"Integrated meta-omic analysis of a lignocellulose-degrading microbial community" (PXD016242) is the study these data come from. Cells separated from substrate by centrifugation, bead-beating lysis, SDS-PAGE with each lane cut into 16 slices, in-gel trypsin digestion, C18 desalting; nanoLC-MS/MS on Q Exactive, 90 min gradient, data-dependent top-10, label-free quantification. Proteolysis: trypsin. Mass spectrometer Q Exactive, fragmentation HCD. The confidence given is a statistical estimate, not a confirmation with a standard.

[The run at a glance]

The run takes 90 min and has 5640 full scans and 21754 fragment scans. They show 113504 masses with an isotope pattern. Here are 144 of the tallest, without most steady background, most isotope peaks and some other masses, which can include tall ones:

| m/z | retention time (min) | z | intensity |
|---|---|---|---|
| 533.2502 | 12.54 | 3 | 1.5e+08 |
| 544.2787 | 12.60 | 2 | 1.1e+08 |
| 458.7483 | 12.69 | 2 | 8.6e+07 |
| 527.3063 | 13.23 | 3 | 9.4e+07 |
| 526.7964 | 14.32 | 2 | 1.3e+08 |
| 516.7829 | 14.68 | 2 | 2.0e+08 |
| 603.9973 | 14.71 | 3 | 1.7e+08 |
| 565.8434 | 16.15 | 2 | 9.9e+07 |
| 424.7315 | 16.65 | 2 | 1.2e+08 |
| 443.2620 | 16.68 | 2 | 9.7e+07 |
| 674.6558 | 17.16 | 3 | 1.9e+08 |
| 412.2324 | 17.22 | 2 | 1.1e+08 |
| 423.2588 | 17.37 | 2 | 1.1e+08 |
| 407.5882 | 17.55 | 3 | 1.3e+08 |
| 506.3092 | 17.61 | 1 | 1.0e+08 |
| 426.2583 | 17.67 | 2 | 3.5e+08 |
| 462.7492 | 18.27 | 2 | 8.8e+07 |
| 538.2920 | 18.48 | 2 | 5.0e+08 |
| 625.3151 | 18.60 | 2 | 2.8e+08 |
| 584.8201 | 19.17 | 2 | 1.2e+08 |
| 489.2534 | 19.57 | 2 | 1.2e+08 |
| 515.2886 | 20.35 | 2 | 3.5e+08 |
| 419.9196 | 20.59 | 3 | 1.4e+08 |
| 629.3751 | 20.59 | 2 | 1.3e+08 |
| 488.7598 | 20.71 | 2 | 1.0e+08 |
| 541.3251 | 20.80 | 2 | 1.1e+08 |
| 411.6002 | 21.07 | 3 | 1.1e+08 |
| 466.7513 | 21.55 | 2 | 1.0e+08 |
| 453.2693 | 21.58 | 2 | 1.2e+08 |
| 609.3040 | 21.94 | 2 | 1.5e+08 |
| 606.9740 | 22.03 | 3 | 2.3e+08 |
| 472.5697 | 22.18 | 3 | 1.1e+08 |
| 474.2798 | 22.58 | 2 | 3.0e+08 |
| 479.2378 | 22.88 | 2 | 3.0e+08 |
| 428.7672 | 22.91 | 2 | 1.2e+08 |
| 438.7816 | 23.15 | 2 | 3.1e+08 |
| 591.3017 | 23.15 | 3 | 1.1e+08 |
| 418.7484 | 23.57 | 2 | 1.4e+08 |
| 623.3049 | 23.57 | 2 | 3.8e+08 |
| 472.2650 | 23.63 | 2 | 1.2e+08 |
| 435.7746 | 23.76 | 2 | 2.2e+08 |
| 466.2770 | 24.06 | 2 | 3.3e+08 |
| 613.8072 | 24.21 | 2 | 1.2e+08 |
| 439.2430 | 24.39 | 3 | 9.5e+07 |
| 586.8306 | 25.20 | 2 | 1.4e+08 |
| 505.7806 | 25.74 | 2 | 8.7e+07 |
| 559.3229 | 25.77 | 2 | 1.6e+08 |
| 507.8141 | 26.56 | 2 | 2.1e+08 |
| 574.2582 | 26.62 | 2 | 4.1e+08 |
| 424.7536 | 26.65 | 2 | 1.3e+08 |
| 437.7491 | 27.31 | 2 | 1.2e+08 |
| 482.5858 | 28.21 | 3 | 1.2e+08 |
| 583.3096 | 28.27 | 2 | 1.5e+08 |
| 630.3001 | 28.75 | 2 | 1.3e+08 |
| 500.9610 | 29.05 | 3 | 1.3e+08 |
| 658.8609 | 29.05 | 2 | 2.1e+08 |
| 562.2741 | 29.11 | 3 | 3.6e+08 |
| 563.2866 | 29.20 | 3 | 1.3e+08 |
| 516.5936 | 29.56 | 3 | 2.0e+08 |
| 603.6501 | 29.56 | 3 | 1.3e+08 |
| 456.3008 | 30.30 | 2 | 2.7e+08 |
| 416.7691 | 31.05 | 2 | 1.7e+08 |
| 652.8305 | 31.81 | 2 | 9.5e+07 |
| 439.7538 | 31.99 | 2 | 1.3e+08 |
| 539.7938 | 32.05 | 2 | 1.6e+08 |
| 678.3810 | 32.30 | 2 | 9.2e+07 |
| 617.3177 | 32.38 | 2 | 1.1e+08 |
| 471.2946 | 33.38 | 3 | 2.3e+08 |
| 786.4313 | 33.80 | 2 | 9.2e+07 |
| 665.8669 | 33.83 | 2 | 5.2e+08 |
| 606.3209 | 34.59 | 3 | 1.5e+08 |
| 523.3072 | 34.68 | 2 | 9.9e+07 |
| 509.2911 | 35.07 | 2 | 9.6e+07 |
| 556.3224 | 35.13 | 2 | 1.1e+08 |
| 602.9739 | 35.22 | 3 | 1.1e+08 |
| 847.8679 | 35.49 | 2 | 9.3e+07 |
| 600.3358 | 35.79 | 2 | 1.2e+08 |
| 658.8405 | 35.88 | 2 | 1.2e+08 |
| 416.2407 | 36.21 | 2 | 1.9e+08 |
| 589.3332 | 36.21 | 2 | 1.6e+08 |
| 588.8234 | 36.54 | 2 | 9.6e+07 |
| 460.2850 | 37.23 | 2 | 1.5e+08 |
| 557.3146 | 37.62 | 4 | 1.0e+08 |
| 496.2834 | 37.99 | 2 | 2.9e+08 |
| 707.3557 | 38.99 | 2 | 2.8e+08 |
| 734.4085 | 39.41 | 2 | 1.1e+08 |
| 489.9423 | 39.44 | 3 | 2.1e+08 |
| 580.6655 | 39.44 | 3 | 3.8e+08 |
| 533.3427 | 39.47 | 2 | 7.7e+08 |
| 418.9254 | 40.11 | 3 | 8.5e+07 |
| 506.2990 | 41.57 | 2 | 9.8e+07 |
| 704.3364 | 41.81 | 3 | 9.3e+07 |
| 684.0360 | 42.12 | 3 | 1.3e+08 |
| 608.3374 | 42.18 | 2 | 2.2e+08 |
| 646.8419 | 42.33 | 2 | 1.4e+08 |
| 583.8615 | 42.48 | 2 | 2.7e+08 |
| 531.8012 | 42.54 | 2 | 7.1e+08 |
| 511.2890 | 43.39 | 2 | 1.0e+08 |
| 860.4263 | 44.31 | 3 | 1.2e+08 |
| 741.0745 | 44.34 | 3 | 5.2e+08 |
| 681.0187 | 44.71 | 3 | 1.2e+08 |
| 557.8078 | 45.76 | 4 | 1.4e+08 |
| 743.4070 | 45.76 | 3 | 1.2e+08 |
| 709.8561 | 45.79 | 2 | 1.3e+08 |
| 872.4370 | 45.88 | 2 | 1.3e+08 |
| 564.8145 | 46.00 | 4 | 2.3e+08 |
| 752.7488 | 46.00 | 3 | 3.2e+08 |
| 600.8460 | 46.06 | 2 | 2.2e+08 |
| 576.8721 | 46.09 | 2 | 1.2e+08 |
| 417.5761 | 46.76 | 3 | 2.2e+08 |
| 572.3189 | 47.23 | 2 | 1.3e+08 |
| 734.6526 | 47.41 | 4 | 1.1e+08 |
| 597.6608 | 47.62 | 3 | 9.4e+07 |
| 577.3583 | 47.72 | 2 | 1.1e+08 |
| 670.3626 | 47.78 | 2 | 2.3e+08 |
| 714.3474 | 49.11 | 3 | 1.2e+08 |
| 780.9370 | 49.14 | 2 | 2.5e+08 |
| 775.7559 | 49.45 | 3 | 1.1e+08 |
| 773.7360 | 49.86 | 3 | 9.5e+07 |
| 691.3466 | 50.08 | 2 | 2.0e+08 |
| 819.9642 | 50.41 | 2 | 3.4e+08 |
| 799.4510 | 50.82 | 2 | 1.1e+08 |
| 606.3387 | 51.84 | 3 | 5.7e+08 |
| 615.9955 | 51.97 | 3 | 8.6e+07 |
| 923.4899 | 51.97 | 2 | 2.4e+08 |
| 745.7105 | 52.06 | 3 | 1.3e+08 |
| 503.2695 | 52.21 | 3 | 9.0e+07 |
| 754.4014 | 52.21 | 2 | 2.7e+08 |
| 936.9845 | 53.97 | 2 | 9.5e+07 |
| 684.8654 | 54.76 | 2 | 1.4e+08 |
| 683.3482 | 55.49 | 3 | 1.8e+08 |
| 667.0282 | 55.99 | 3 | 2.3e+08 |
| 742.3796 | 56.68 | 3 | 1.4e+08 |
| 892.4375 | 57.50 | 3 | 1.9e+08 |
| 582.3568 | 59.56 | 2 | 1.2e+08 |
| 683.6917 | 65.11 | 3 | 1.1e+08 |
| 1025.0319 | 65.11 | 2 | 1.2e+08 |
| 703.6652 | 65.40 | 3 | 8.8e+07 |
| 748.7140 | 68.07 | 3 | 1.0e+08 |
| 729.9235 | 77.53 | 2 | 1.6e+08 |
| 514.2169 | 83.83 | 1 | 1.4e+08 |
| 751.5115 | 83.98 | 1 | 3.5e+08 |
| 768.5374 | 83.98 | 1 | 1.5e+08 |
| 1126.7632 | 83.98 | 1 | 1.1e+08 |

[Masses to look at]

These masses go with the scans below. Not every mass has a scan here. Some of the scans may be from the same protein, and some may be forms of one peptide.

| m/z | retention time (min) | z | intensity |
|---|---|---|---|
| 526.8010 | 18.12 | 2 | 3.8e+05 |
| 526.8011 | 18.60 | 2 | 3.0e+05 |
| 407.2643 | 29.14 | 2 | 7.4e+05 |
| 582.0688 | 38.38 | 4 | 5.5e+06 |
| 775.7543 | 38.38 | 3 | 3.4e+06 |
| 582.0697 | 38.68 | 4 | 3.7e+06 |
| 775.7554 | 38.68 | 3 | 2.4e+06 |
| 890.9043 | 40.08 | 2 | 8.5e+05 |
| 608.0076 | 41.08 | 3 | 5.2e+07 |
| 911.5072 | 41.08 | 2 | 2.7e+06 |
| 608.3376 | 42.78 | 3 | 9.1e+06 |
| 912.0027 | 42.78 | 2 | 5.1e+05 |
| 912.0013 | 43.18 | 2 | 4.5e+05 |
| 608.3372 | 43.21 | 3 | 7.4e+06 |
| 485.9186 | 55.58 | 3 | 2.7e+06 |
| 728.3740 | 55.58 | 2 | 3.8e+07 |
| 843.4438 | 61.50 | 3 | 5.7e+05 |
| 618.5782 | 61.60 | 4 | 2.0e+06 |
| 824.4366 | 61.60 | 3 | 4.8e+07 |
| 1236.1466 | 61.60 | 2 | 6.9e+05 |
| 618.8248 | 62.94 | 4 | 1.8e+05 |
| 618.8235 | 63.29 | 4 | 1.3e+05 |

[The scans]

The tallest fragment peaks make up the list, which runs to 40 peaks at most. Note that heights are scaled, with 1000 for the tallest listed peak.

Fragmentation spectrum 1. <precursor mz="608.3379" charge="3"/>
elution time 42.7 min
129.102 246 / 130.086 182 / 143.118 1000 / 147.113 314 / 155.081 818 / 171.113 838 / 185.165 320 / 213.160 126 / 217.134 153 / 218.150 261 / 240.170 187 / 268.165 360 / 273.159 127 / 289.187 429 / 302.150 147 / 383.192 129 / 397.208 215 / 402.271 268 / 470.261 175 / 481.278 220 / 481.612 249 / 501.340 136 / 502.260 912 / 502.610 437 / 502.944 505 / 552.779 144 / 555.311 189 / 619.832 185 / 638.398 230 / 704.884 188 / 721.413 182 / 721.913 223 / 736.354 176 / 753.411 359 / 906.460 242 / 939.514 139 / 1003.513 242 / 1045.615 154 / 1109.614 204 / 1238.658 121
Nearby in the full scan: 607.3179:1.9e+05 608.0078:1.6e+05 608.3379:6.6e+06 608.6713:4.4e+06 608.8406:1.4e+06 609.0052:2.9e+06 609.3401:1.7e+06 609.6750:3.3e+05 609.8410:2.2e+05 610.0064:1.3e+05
Proposed peptides:
  AVFPGIQ(deam)GGPLM(ox)HVIAAK (confidence 98%)
From: Serine hydroxymethyltransferase (glyA, A3DEB1, Acetivibrio thermocellus)
Fragment ions:
- y(1) +K, 147.113
- y(2) +A, 218.150
- y(3) +A, 289.187
- y(4) +I, 402.271
- y(5) +V, 501.340
- y(6) +H, 638.398
- y(11), 1109.614
- y(11)++, 555.311
- y(12) +Q(deam), 1238.658
- y(12)++, 619.832
- y(14)++ +GI, 704.884
- y(15)++ +P, 753.411
- y(15)+++, 502.610
- b(2) +AV, 171.113
- y(1)-H2O, 129.102
- y(1)-NH3, 130.086
- y(11)-CH4SO, 1045.615
- y(15)-CH4SO++, 721.413
- a(2), 143.118
- internal PG, 155.081
- internal VI-CO, 185.165
- internal VI, 213.160
- internal PGI, 268.165
- internal FPG, 302.150
- internal PGIQ(deam), 397.208
- y(15)+++ 13C, 502.944
- y(15)-CH4SO++ 13C, 721.913

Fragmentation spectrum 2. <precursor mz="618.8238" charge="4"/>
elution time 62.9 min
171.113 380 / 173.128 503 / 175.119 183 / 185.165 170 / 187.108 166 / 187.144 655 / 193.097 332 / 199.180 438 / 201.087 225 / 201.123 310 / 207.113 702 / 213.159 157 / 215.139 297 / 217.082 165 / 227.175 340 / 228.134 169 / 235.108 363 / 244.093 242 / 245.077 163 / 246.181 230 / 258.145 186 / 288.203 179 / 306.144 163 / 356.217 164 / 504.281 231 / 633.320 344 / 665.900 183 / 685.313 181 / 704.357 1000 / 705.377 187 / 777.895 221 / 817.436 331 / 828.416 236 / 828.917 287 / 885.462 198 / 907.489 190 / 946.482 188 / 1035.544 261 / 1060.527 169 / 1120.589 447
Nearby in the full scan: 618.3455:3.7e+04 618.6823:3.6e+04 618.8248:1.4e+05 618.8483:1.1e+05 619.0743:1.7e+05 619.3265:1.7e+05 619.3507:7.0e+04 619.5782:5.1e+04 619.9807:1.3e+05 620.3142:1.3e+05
Proposed peptides:
  AVSFAEVLTDEFKQYQ(deam)QQIVK (confidence 30%)
  AVSFAEVLTDEFKQYQQ(deam)QIVK (confidence 30%)
  AVSFAEVLTDEFKQYQQQ(deam)IVK (confidence 25%)
These differ only in where the modification sits.
From: Serine hydroxymethyltransferase (glyA, A3DEB1, Acetivibrio thermocellus)
Fragment ions under the best match:
- y(2) +VK, 246.181
- y(7), 907.489
- y(8) +Q, 1035.544
- y(12)++, 777.895
- y(13)++ +T, 828.416
- b(2) +AV, 171.113
- b(3) +S, 258.145
- b(7), 704.357
- b(8) +L, 817.436
- internal SFA, 306.144
- y(13)++ 13C, 828.917

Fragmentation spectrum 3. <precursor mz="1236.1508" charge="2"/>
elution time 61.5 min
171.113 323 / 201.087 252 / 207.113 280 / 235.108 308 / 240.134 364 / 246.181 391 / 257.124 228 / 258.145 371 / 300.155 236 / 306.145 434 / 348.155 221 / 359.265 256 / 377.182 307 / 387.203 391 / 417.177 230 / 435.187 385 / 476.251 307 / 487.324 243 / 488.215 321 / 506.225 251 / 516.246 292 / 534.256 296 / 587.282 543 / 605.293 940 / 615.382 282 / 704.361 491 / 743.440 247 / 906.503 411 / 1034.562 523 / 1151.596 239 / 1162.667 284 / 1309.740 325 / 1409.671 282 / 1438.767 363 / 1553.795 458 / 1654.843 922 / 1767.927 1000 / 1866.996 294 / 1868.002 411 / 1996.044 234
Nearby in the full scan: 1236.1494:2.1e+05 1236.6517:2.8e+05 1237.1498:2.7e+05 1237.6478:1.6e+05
Proposed peptides:
  AVSFAEVLTDEFKQYQQQIVK (confidence 99%)
From: Serine hydroxymethyltransferase (glyA, A3DEB1, Acetivibrio thermocellus)
Fragment ions:
- y(2) +VK, 246.181
- y(3) +I, 359.265
- y(4) +Q, 487.324
- y(5) +Q, 615.382
- y(6) +Q, 743.440
- y(7) +Y, 906.503
- y(8) +Q, 1034.562
- y(9) +K, 1162.667
- y(11) +EF, 1438.767
- y(12) +D, 1553.795
- y(13) +T, 1654.843
- y(14) +L, 1767.927
- y(15) +V, 1866.996
- y(16) +E, 1996.044
- b(2) +AV, 171.113
- b(3) +S, 258.145
- b(5) +FA, 476.251
- b(6) +E, 605.293
- b(7) +V, 704.361
- b(3)-H2O, 240.134
- b(4)-H2O, 387.203
- b(6)-H2O, 587.282
- internal AE, 201.087
- internal SF-CO, 207.113
- internal SF, 235.108
- internal QQ, 257.124
- internal AEV, 300.155
- internal SFA, 306.145
- internal FAE, 348.155
- internal SFAE, 435.187
- y(15) 13C, 1868.002

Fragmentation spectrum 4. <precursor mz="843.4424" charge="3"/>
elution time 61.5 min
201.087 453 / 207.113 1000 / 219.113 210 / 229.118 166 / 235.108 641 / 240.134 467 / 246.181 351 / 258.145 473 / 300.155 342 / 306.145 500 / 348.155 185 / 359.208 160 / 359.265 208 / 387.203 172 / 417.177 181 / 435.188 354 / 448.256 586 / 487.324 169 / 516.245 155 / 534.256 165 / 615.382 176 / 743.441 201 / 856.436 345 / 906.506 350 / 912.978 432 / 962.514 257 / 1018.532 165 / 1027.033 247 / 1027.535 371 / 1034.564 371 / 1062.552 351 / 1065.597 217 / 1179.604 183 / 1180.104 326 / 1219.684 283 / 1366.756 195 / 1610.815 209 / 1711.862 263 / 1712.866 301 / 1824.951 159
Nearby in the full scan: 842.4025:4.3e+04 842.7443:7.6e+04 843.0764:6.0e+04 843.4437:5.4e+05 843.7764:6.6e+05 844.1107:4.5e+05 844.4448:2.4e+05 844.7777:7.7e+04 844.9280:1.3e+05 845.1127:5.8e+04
Compared with scan 3, the neutral mass is about 57.02 Da heavier. Recurring here: scan 3's b(3), y(2), y(3), y(4), y(5), y(6), y(7) and y(8). Moved by the same mass: scan 3's y(9) to 1219.684, y(12) to 1610.815, y(13) to 1711.862, y(14) to 1824.951.
Proposed peptides:
  AVSFAEVLTDEFK(cam)QYQQQIVK (confidence 90%)
From: Serine hydroxymethyltransferase (glyA, A3DEB1, Acetivibrio thermocellus)
Fragment ions:
- y(2) +VK, 246.181
- y(3) +I, 359.265
- y(4) +Q, 487.324
- y(5) +Q, 615.382
- y(6) +Q, 743.441
- y(7) +Y, 906.506
- y(8) +Q, 1034.564
- y(9) +K(cam), 1219.684
- y(10) +F, 1366.756
- y(12) +DE, 1610.815
- y(13) +T, 1711.862
- y(13)++, 856.436
- y(14) +L, 1824.951
- y(14)++, 912.978
- y(15)++ +V, 962.514
- y(16)++ +E, 1027.033
- y(17)++ +A, 1062.552
- y(19)++ +SF, 1179.604
- b(3) +AVS, 258.145
- b(3)-H2O, 240.134
- b(4)-H2O, 387.203
- internal AE, 201.087
- internal SF-CO, 207.113
- internal FA, 219.113
- internal EV, 229.118
- internal SF, 235.108
- internal AEV, 300.155
- internal SFA, 306.145
- internal FAE, 348.155
- internal SFAE, 435.188
- y(16)++ 13C, 1027.535
- y(19)++ 13C, 1180.104
- y(13) 13C, 1712.866

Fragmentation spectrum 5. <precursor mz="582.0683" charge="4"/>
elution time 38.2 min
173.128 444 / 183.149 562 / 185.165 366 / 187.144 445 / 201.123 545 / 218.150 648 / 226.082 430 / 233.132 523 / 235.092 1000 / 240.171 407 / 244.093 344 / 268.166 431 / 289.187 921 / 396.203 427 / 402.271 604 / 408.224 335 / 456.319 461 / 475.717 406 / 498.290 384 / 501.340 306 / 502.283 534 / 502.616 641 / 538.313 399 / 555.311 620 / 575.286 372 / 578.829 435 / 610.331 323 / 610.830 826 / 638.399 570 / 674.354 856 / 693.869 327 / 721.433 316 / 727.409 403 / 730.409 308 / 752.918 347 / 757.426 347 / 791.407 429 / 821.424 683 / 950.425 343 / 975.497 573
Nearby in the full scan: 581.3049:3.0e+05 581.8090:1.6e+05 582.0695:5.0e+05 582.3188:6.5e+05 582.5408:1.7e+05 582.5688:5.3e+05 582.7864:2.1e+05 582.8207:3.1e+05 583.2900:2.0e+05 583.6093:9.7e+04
Against scan 1, this peptide measures about 502.25 Da heavier. Shared peaks include that scan's y(2), y(3), y(4), y(5), y(6) and y(11)++.
Proposed peptides:
  M(ox)IDKAVFPGIQGGPLM(ox)HVIAAK (confidence 99%)
From: Serine hydroxymethyltransferase (glyA, A3DEB1, Acetivibrio thermocellus)
Fragment ions:
- y(2) +AK, 218.150
- y(3) +A, 289.187
- y(4) +I, 402.271
- y(5) +V, 501.340
- y(6) +H, 638.399
- y(9)++ +PLM(ox), 498.290
- y(11)++ +GG, 555.311
- y(15)++, 752.918
- y(15)+++, 502.283
- b(5), 575.286
- b(6) +V, 674.354
- b(7) +F, 821.424
- b(9) +PG, 975.497
- y(2)-NH3, 201.123
- y(7)-CH4SO, 721.433
- y(12)-NH3++, 610.830
- b(7)-CH4SO, 757.426
- a(2), 233.132
- internal PGI, 268.166
- y(15)+++ 13C, 502.616

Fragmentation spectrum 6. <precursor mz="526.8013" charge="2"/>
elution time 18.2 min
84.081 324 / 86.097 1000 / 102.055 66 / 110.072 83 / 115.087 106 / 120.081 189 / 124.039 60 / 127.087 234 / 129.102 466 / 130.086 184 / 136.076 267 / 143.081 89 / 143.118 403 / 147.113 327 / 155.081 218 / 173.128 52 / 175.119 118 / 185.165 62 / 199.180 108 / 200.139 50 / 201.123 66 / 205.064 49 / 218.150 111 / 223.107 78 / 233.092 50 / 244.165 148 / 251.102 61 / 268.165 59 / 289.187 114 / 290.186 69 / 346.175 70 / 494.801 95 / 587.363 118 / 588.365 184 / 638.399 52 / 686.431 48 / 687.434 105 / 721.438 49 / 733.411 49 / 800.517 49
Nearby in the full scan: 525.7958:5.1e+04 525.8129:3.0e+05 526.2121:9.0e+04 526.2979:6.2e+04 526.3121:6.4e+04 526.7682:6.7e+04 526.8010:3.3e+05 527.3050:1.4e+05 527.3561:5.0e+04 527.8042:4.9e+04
Compared with scan 5, this peptide measures about 1272.66 Da lighter. The peaks in common include scan 5's y(2), y(3) and y(6).
Proposed peptides:
  GPLM(ox)HVIAAK (confidence 99%)
From: Serine hydroxymethyltransferase (glyA, A3DEB1, Acetivibrio thermocellus)
Fragment ions:
- y(1) +K, 147.113
- y(2) +A, 218.150
- y(3) +A, 289.187
- y(6) +HVI, 638.399
- b(2) +GP, 155.081
- b(3) +L, 268.165
- y(1)-H2O, 129.102
- y(1)-NH3, 130.086
- y(2)-H2O, 200.139
- y(2)-NH3, 201.123
- y(7)-CH4SO, 721.438
- a(2), 127.087
- parent-CH4SO++, 494.801
- internal AA-CO, 115.087
- internal AA, 143.081
- imm K-NH3, 84.081
- imm L/I, 86.097
- imm H, 110.072

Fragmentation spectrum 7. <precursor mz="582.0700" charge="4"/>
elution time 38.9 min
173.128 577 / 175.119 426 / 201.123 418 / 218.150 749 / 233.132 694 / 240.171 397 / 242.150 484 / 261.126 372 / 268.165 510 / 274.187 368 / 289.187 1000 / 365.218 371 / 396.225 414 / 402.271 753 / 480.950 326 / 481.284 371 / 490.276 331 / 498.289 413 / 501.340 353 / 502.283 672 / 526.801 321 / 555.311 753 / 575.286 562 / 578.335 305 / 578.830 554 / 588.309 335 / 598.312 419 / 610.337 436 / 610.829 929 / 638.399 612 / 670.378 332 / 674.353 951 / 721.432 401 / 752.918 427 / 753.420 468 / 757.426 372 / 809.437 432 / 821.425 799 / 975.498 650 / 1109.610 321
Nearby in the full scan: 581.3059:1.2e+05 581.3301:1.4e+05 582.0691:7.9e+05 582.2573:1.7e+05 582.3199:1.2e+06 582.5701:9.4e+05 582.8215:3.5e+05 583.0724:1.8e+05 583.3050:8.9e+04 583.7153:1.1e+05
Same precursor as scan 5. Shared peaks include scan 5's y(3), y(4), y(5), y(6), y(9)++, y(11)++, y(15)++ and y(15)+++.
Proposed peptides:
  M(ox)IDKAVFPGIQGGPLM(ox)HVIAAK (confidence 99%)
From: Serine hydroxymethyltransferase (glyA, A3DEB1, Acetivibrio thermocellus)
Fragment ions:
- y(2) +AK, 218.150
- y(3) +A, 289.187
- y(4) +I, 402.271
- y(5) +V, 501.340
- y(6) +H, 638.399
- y(9)++ +PLM(ox), 498.289
- y(10)++ +G, 526.801
- y(11) +G, 1109.610
- y(11)++, 555.311
- y(15)++, 752.918
- y(15)+++, 502.283
- b(2) +M(ox)I, 261.126
- b(5) +DKA, 575.286
- b(6) +V, 674.353
- b(7) +F, 821.425
- b(9) +PG, 975.498
- y(2)-NH3, 201.123
- y(7)-CH4SO, 721.432
- y(12)-NH3++, 610.829
- b(7)-CH4SO, 757.426
- a(2), 233.132
- internal IQ, 242.150
- internal PGI, 268.165
- internal PGIQ, 396.225
- y(15)++ 13C, 753.420

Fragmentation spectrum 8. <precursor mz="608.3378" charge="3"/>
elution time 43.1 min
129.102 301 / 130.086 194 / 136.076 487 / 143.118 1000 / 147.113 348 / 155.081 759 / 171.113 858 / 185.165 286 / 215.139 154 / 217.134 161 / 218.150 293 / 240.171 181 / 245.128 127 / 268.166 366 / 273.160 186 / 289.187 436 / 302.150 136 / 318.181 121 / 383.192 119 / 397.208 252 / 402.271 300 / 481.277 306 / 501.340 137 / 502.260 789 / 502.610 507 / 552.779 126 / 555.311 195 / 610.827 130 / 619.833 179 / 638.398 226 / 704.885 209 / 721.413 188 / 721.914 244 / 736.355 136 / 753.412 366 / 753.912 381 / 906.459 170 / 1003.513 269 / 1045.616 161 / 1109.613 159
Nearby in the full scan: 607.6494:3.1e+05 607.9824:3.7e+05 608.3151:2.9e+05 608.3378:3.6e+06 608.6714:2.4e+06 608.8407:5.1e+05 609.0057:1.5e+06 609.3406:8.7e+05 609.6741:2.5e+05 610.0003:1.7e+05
Same precursor as scan 1 and at about the same time. Recurring here: that scan's y(5), y(6), y(11), y(11)++, y(12)++, y(14)++, y(15)++ and y(15)+++.
Proposed peptides:
  AVFPGIQ(deam)GGPLM(ox)HVIAAK (confidence 98%)
From: Serine hydroxymethyltransferase (glyA, A3DEB1, Acetivibrio thermocellus)
Fragment ions:
- y(1) +K, 147.113
- y(2) +A, 218.150
- y(3) +A, 289.187
- y(4) +I, 402.271
- y(5) +V, 501.340
- y(6) +H, 638.398
- y(11), 1109.613
- y(11)++, 555.311
- y(12)++ +Q(deam), 619.833
- y(14)++ +GI, 704.885
- y(15)++ +P, 753.412
- y(15)+++, 502.610
- b(2) +AV, 171.113
- b(3) +F, 318.181
- y(1)-H2O, 129.102
- y(1)-NH3, 130.086
- y(11)-CH4SO, 1045.616
- y(15)-CH4SO++, 721.413
- a(2), 143.118
- internal PG, 155.081
- internal FP-CO, 217.134
- internal FP, 245.128
- internal PGI, 268.166
- internal FPG, 302.150
- internal PGIQ(deam), 397.208
- y(15)-CH4SO++ 13C, 721.914
- y(15)++ 13C, 753.912

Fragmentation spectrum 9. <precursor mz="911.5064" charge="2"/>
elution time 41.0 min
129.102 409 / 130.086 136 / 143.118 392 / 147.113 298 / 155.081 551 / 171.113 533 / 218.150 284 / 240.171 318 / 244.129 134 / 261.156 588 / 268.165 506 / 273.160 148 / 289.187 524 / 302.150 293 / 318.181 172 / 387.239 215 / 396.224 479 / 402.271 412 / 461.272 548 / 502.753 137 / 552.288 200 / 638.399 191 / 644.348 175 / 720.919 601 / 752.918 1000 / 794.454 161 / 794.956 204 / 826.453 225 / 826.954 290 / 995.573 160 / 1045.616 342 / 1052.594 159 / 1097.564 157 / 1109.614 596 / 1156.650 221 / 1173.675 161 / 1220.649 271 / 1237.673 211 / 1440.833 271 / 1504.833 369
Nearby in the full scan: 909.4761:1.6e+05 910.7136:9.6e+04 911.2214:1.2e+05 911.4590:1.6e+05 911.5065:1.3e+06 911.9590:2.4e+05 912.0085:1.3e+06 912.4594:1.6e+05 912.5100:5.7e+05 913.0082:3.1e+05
Compared with scan 8, this peptide measures about 0.99 Da lighter. Shared peaks include that scan's b(2), b(3), y(1), y(2), y(3), y(4), y(6) and y(11). Moved by the same mass, divided by the ion's charge: scan 8's y(15)++ to 752.918.
Proposed peptides:
  AVFPGIQGGPLM(ox)HVIAAK (confidence 99%)
From: Serine hydroxymethyltransferase (glyA, A3DEB1, Acetivibrio thermocellus)
Fragment ions:
- y(1) +K, 147.113
- y(2) +A, 218.150
- y(3) +A, 289.187
- y(4) +I, 402.271
- y(6) +HV, 638.399
- y(9) +PLM(ox), 995.573
- y(10) +G, 1052.594
- y(11) +G, 1109.614
- y(12) +Q, 1237.673
- y(15) +PGI, 1504.833
- y(15)++, 752.918
- y(16)++ +F, 826.453
- b(2) +AV, 171.113
- b(3) +F, 318.181
- y(1)-H2O, 129.102
- y(1)-NH3, 130.086
- y(11)-CH4SO, 1045.616
- y(12)-CH4SO, 1173.675
- y(12)-NH3, 1220.649
- y(15)-CH4SO, 1440.833
- y(15)-CH4SO++, 720.919
- y(16)-CH4SO++, 794.454
- a(2), 143.118
- internal PG, 155.081
- internal PGI, 268.165
- internal FPG, 302.150
- internal PGIQ, 396.224
- y(16)-CH4SO++ 13C, 794.956
- y(16)++ 13C, 826.954

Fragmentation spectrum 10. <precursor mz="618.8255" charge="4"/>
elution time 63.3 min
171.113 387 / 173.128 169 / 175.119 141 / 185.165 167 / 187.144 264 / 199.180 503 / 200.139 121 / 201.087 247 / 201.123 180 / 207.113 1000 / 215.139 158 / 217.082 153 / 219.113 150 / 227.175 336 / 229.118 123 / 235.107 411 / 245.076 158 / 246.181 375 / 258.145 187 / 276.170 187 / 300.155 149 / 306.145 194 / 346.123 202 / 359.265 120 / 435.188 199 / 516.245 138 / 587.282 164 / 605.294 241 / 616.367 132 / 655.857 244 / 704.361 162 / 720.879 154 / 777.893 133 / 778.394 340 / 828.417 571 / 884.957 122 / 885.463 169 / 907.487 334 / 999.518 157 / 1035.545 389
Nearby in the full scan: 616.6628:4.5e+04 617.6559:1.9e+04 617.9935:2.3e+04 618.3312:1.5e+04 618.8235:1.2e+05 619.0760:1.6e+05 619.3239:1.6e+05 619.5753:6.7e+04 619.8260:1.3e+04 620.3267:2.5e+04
Proposed peptides:
  AVSFAEVLTDEFKQYQQQ(deam)IVK (confidence 50%)
  AVSFAEVLTDEFKQYQQ(deam)QIVK (confidence 45%)
These differ only in where the modification sits.
From: Serine hydroxymethyltransferase (glyA, A3DEB1, Acetivibrio thermocellus)
Fragment ions under the best match:
- y(2) +VK, 246.181
- y(3) +I, 359.265
- y(5) +QQ(deam), 616.367
- y(7) +YQ, 907.487
- y(8) +Q, 1035.545
- y(10)++ +FK, 655.857
- y(12)++ +DE, 777.893
- y(13)++ +T, 828.417
- y(14)++ +L, 884.957
- b(2) +AV, 171.113
- b(3) +S, 258.145
- b(6) +FAE, 605.294
- b(7) +V, 704.361
- b(6)-H2O, 587.282
- internal AEV, 300.155
- internal SFA, 306.145
- internal TDE, 346.123
- internal SFAE, 435.188
- y(14)++ 13C, 885.463

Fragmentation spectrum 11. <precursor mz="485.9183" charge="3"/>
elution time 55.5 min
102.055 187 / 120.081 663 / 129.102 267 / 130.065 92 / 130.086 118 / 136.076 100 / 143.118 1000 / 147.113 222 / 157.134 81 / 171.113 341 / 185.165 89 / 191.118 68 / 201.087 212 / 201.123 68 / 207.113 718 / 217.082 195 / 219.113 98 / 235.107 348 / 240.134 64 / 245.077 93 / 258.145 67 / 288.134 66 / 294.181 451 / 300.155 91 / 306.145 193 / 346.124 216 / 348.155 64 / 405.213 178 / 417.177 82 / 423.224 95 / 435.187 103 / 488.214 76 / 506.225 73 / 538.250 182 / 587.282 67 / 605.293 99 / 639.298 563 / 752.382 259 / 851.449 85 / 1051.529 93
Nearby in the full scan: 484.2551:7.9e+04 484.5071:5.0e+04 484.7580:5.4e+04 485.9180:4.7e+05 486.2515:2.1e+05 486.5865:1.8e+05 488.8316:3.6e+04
Against scan 3, this peptide measures about 1015.55 Da lighter. Shared peaks include that scan's b(2), b(3) and b(6). Shifted by that mass: that scan's y(9) to 147.113 (y(1) here), y(11) to 423.224 (y(3) here), y(12) to 538.250 (y(4) here), y(13) to 639.298 (y(5) here), y(14) to 752.382 (y(6) here).
Proposed peptides:
  AVSFAEVLTDEFK (confidence 99%)
From: Serine hydroxymethyltransferase (glyA, A3DEB1, Acetivibrio thermocellus)
Fragment ions:
- y(1) +K, 147.113
- y(2) +F, 294.181
- y(3) +E, 423.224
- y(4) +D, 538.250
- y(5) +T, 639.298
- y(6) +L, 752.382
- y(7) +V, 851.449
- y(9) +AE, 1051.529
- b(2) +AV, 171.113
- b(3) +S, 258.145
- b(4) +F, 405.213
- b(6) +AE, 605.293
- y(1)-H2O, 129.102
- y(1)-NH3, 130.086
- b(3)-H2O, 240.134
- b(6)-H2O, 587.282
- a(2), 143.118
- internal FA-CO, 191.118
- internal AE, 201.087
- internal SF-CO, 207.113
- internal TD, 217.082
- internal FA, 219.113
- internal SF, 235.107
- internal DE, 245.077
- internal SFA-H2O, 288.134
- internal AEV, 300.155
- internal SFA, 306.145
- internal TDE, 346.124
- internal FAE, 348.155
- internal SFAE, 435.187
- imm E, 102.055
- imm F, 120.081

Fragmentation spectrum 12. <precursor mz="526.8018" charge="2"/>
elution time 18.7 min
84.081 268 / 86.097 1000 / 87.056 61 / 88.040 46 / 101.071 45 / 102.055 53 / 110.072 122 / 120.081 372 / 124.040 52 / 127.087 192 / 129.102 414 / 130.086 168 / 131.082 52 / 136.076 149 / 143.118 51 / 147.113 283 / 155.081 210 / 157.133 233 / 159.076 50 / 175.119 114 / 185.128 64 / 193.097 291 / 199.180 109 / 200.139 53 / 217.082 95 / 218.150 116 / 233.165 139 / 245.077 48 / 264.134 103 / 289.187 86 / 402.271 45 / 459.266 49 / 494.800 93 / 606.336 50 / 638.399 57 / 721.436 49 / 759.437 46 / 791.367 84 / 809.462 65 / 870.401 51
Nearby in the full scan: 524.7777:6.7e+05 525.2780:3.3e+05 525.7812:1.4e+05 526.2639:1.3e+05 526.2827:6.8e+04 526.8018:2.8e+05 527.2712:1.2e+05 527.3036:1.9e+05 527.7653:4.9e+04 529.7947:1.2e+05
The same precursor as scan 6 and at about the same time. Shared peaks include that scan's b(2), y(1), y(2), y(3) and y(6).
Proposed peptides:
  GPLM(ox)HVIAAK (confidence 99%)
From: Serine hydroxymethyltransferase (glyA, A3DEB1, Acetivibrio thermocellus)
Fragment ions:
- y(1) +K, 147.113
- y(2) +A, 218.150
- y(3) +A, 289.187
- y(4) +I, 402.271
- y(6) +HV, 638.399
- b(2) +GP, 155.081
- y(1)-H2O, 129.102
- y(1)-NH3, 130.086
- y(2)-H2O, 200.139
- y(7)-CH4SO, 721.436
- a(2), 127.087
- parent-CH4SO++, 494.800
- internal IA-CO, 157.133
- internal IA, 185.128
- imm K-NH3, 84.081
- imm L/I, 86.097
- imm H, 110.072

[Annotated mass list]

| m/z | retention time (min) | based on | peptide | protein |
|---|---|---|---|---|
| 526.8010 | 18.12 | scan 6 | GPLM(ox)HVIAAK | glyA |
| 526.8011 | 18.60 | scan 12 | GPLM(ox)HVIAAK | glyA |
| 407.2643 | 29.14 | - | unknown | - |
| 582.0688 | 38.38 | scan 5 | M(ox)IDKAVFPGIQGGPLM(ox)HVIAAK | glyA |
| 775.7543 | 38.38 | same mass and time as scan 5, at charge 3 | M(ox)IDKAVFPGIQGGPLM(ox)HVIAAK | glyA |
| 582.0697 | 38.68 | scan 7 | M(ox)IDKAVFPGIQGGPLM(ox)HVIAAK | glyA |
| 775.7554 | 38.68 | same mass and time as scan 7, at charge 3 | M(ox)IDKAVFPGIQGGPLM(ox)HVIAAK | glyA |
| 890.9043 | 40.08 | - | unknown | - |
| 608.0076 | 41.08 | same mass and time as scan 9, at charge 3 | AVFPGIQGGPLM(ox)HVIAAK | glyA |
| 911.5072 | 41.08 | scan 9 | AVFPGIQGGPLM(ox)HVIAAK | glyA |
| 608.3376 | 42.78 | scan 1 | AVFPGIQ(deam)GGPLM(ox)HVIAAK | glyA |
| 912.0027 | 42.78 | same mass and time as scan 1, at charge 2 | AVFPGIQ(deam)GGPLM(ox)HVIAAK | glyA |
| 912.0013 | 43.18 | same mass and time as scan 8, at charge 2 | AVFPGIQ(deam)GGPLM(ox)HVIAAK | glyA |
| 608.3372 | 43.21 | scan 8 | AVFPGIQ(deam)GGPLM(ox)HVIAAK | glyA |
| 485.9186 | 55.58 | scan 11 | AVSFAEVLTDEFK | glyA |
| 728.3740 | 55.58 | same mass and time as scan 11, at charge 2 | AVSFAEVLTDEFK | glyA |
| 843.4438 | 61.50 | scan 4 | AVSFAEVLTDEFK(cam)QYQQQIVK | glyA |
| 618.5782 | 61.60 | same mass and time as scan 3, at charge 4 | AVSFAEVLTDEFKQYQQQIVK | glyA |
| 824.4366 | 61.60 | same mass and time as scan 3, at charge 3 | AVSFAEVLTDEFKQYQQQIVK | glyA |
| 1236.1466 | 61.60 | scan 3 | AVSFAEVLTDEFKQYQQQIVK | glyA |
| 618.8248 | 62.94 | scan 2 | AVSFAEVLTDEFKQYQ(deam)QQIVK (site uncertain) | glyA |
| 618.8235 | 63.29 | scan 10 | AVSFAEVLTDEFKQYQQQ(deam)IVK (site uncertain) | glyA |

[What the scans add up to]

- Scans 1, 2, 3, 4, 5, 6, 7, 8, 9, 10, 11 and 12: 5 peptides of Serine hydroxymethyltransferase (glyA, A3DEB1, Acetivibrio thermocellus). These scans cover residues 248-290 of its 412 residues.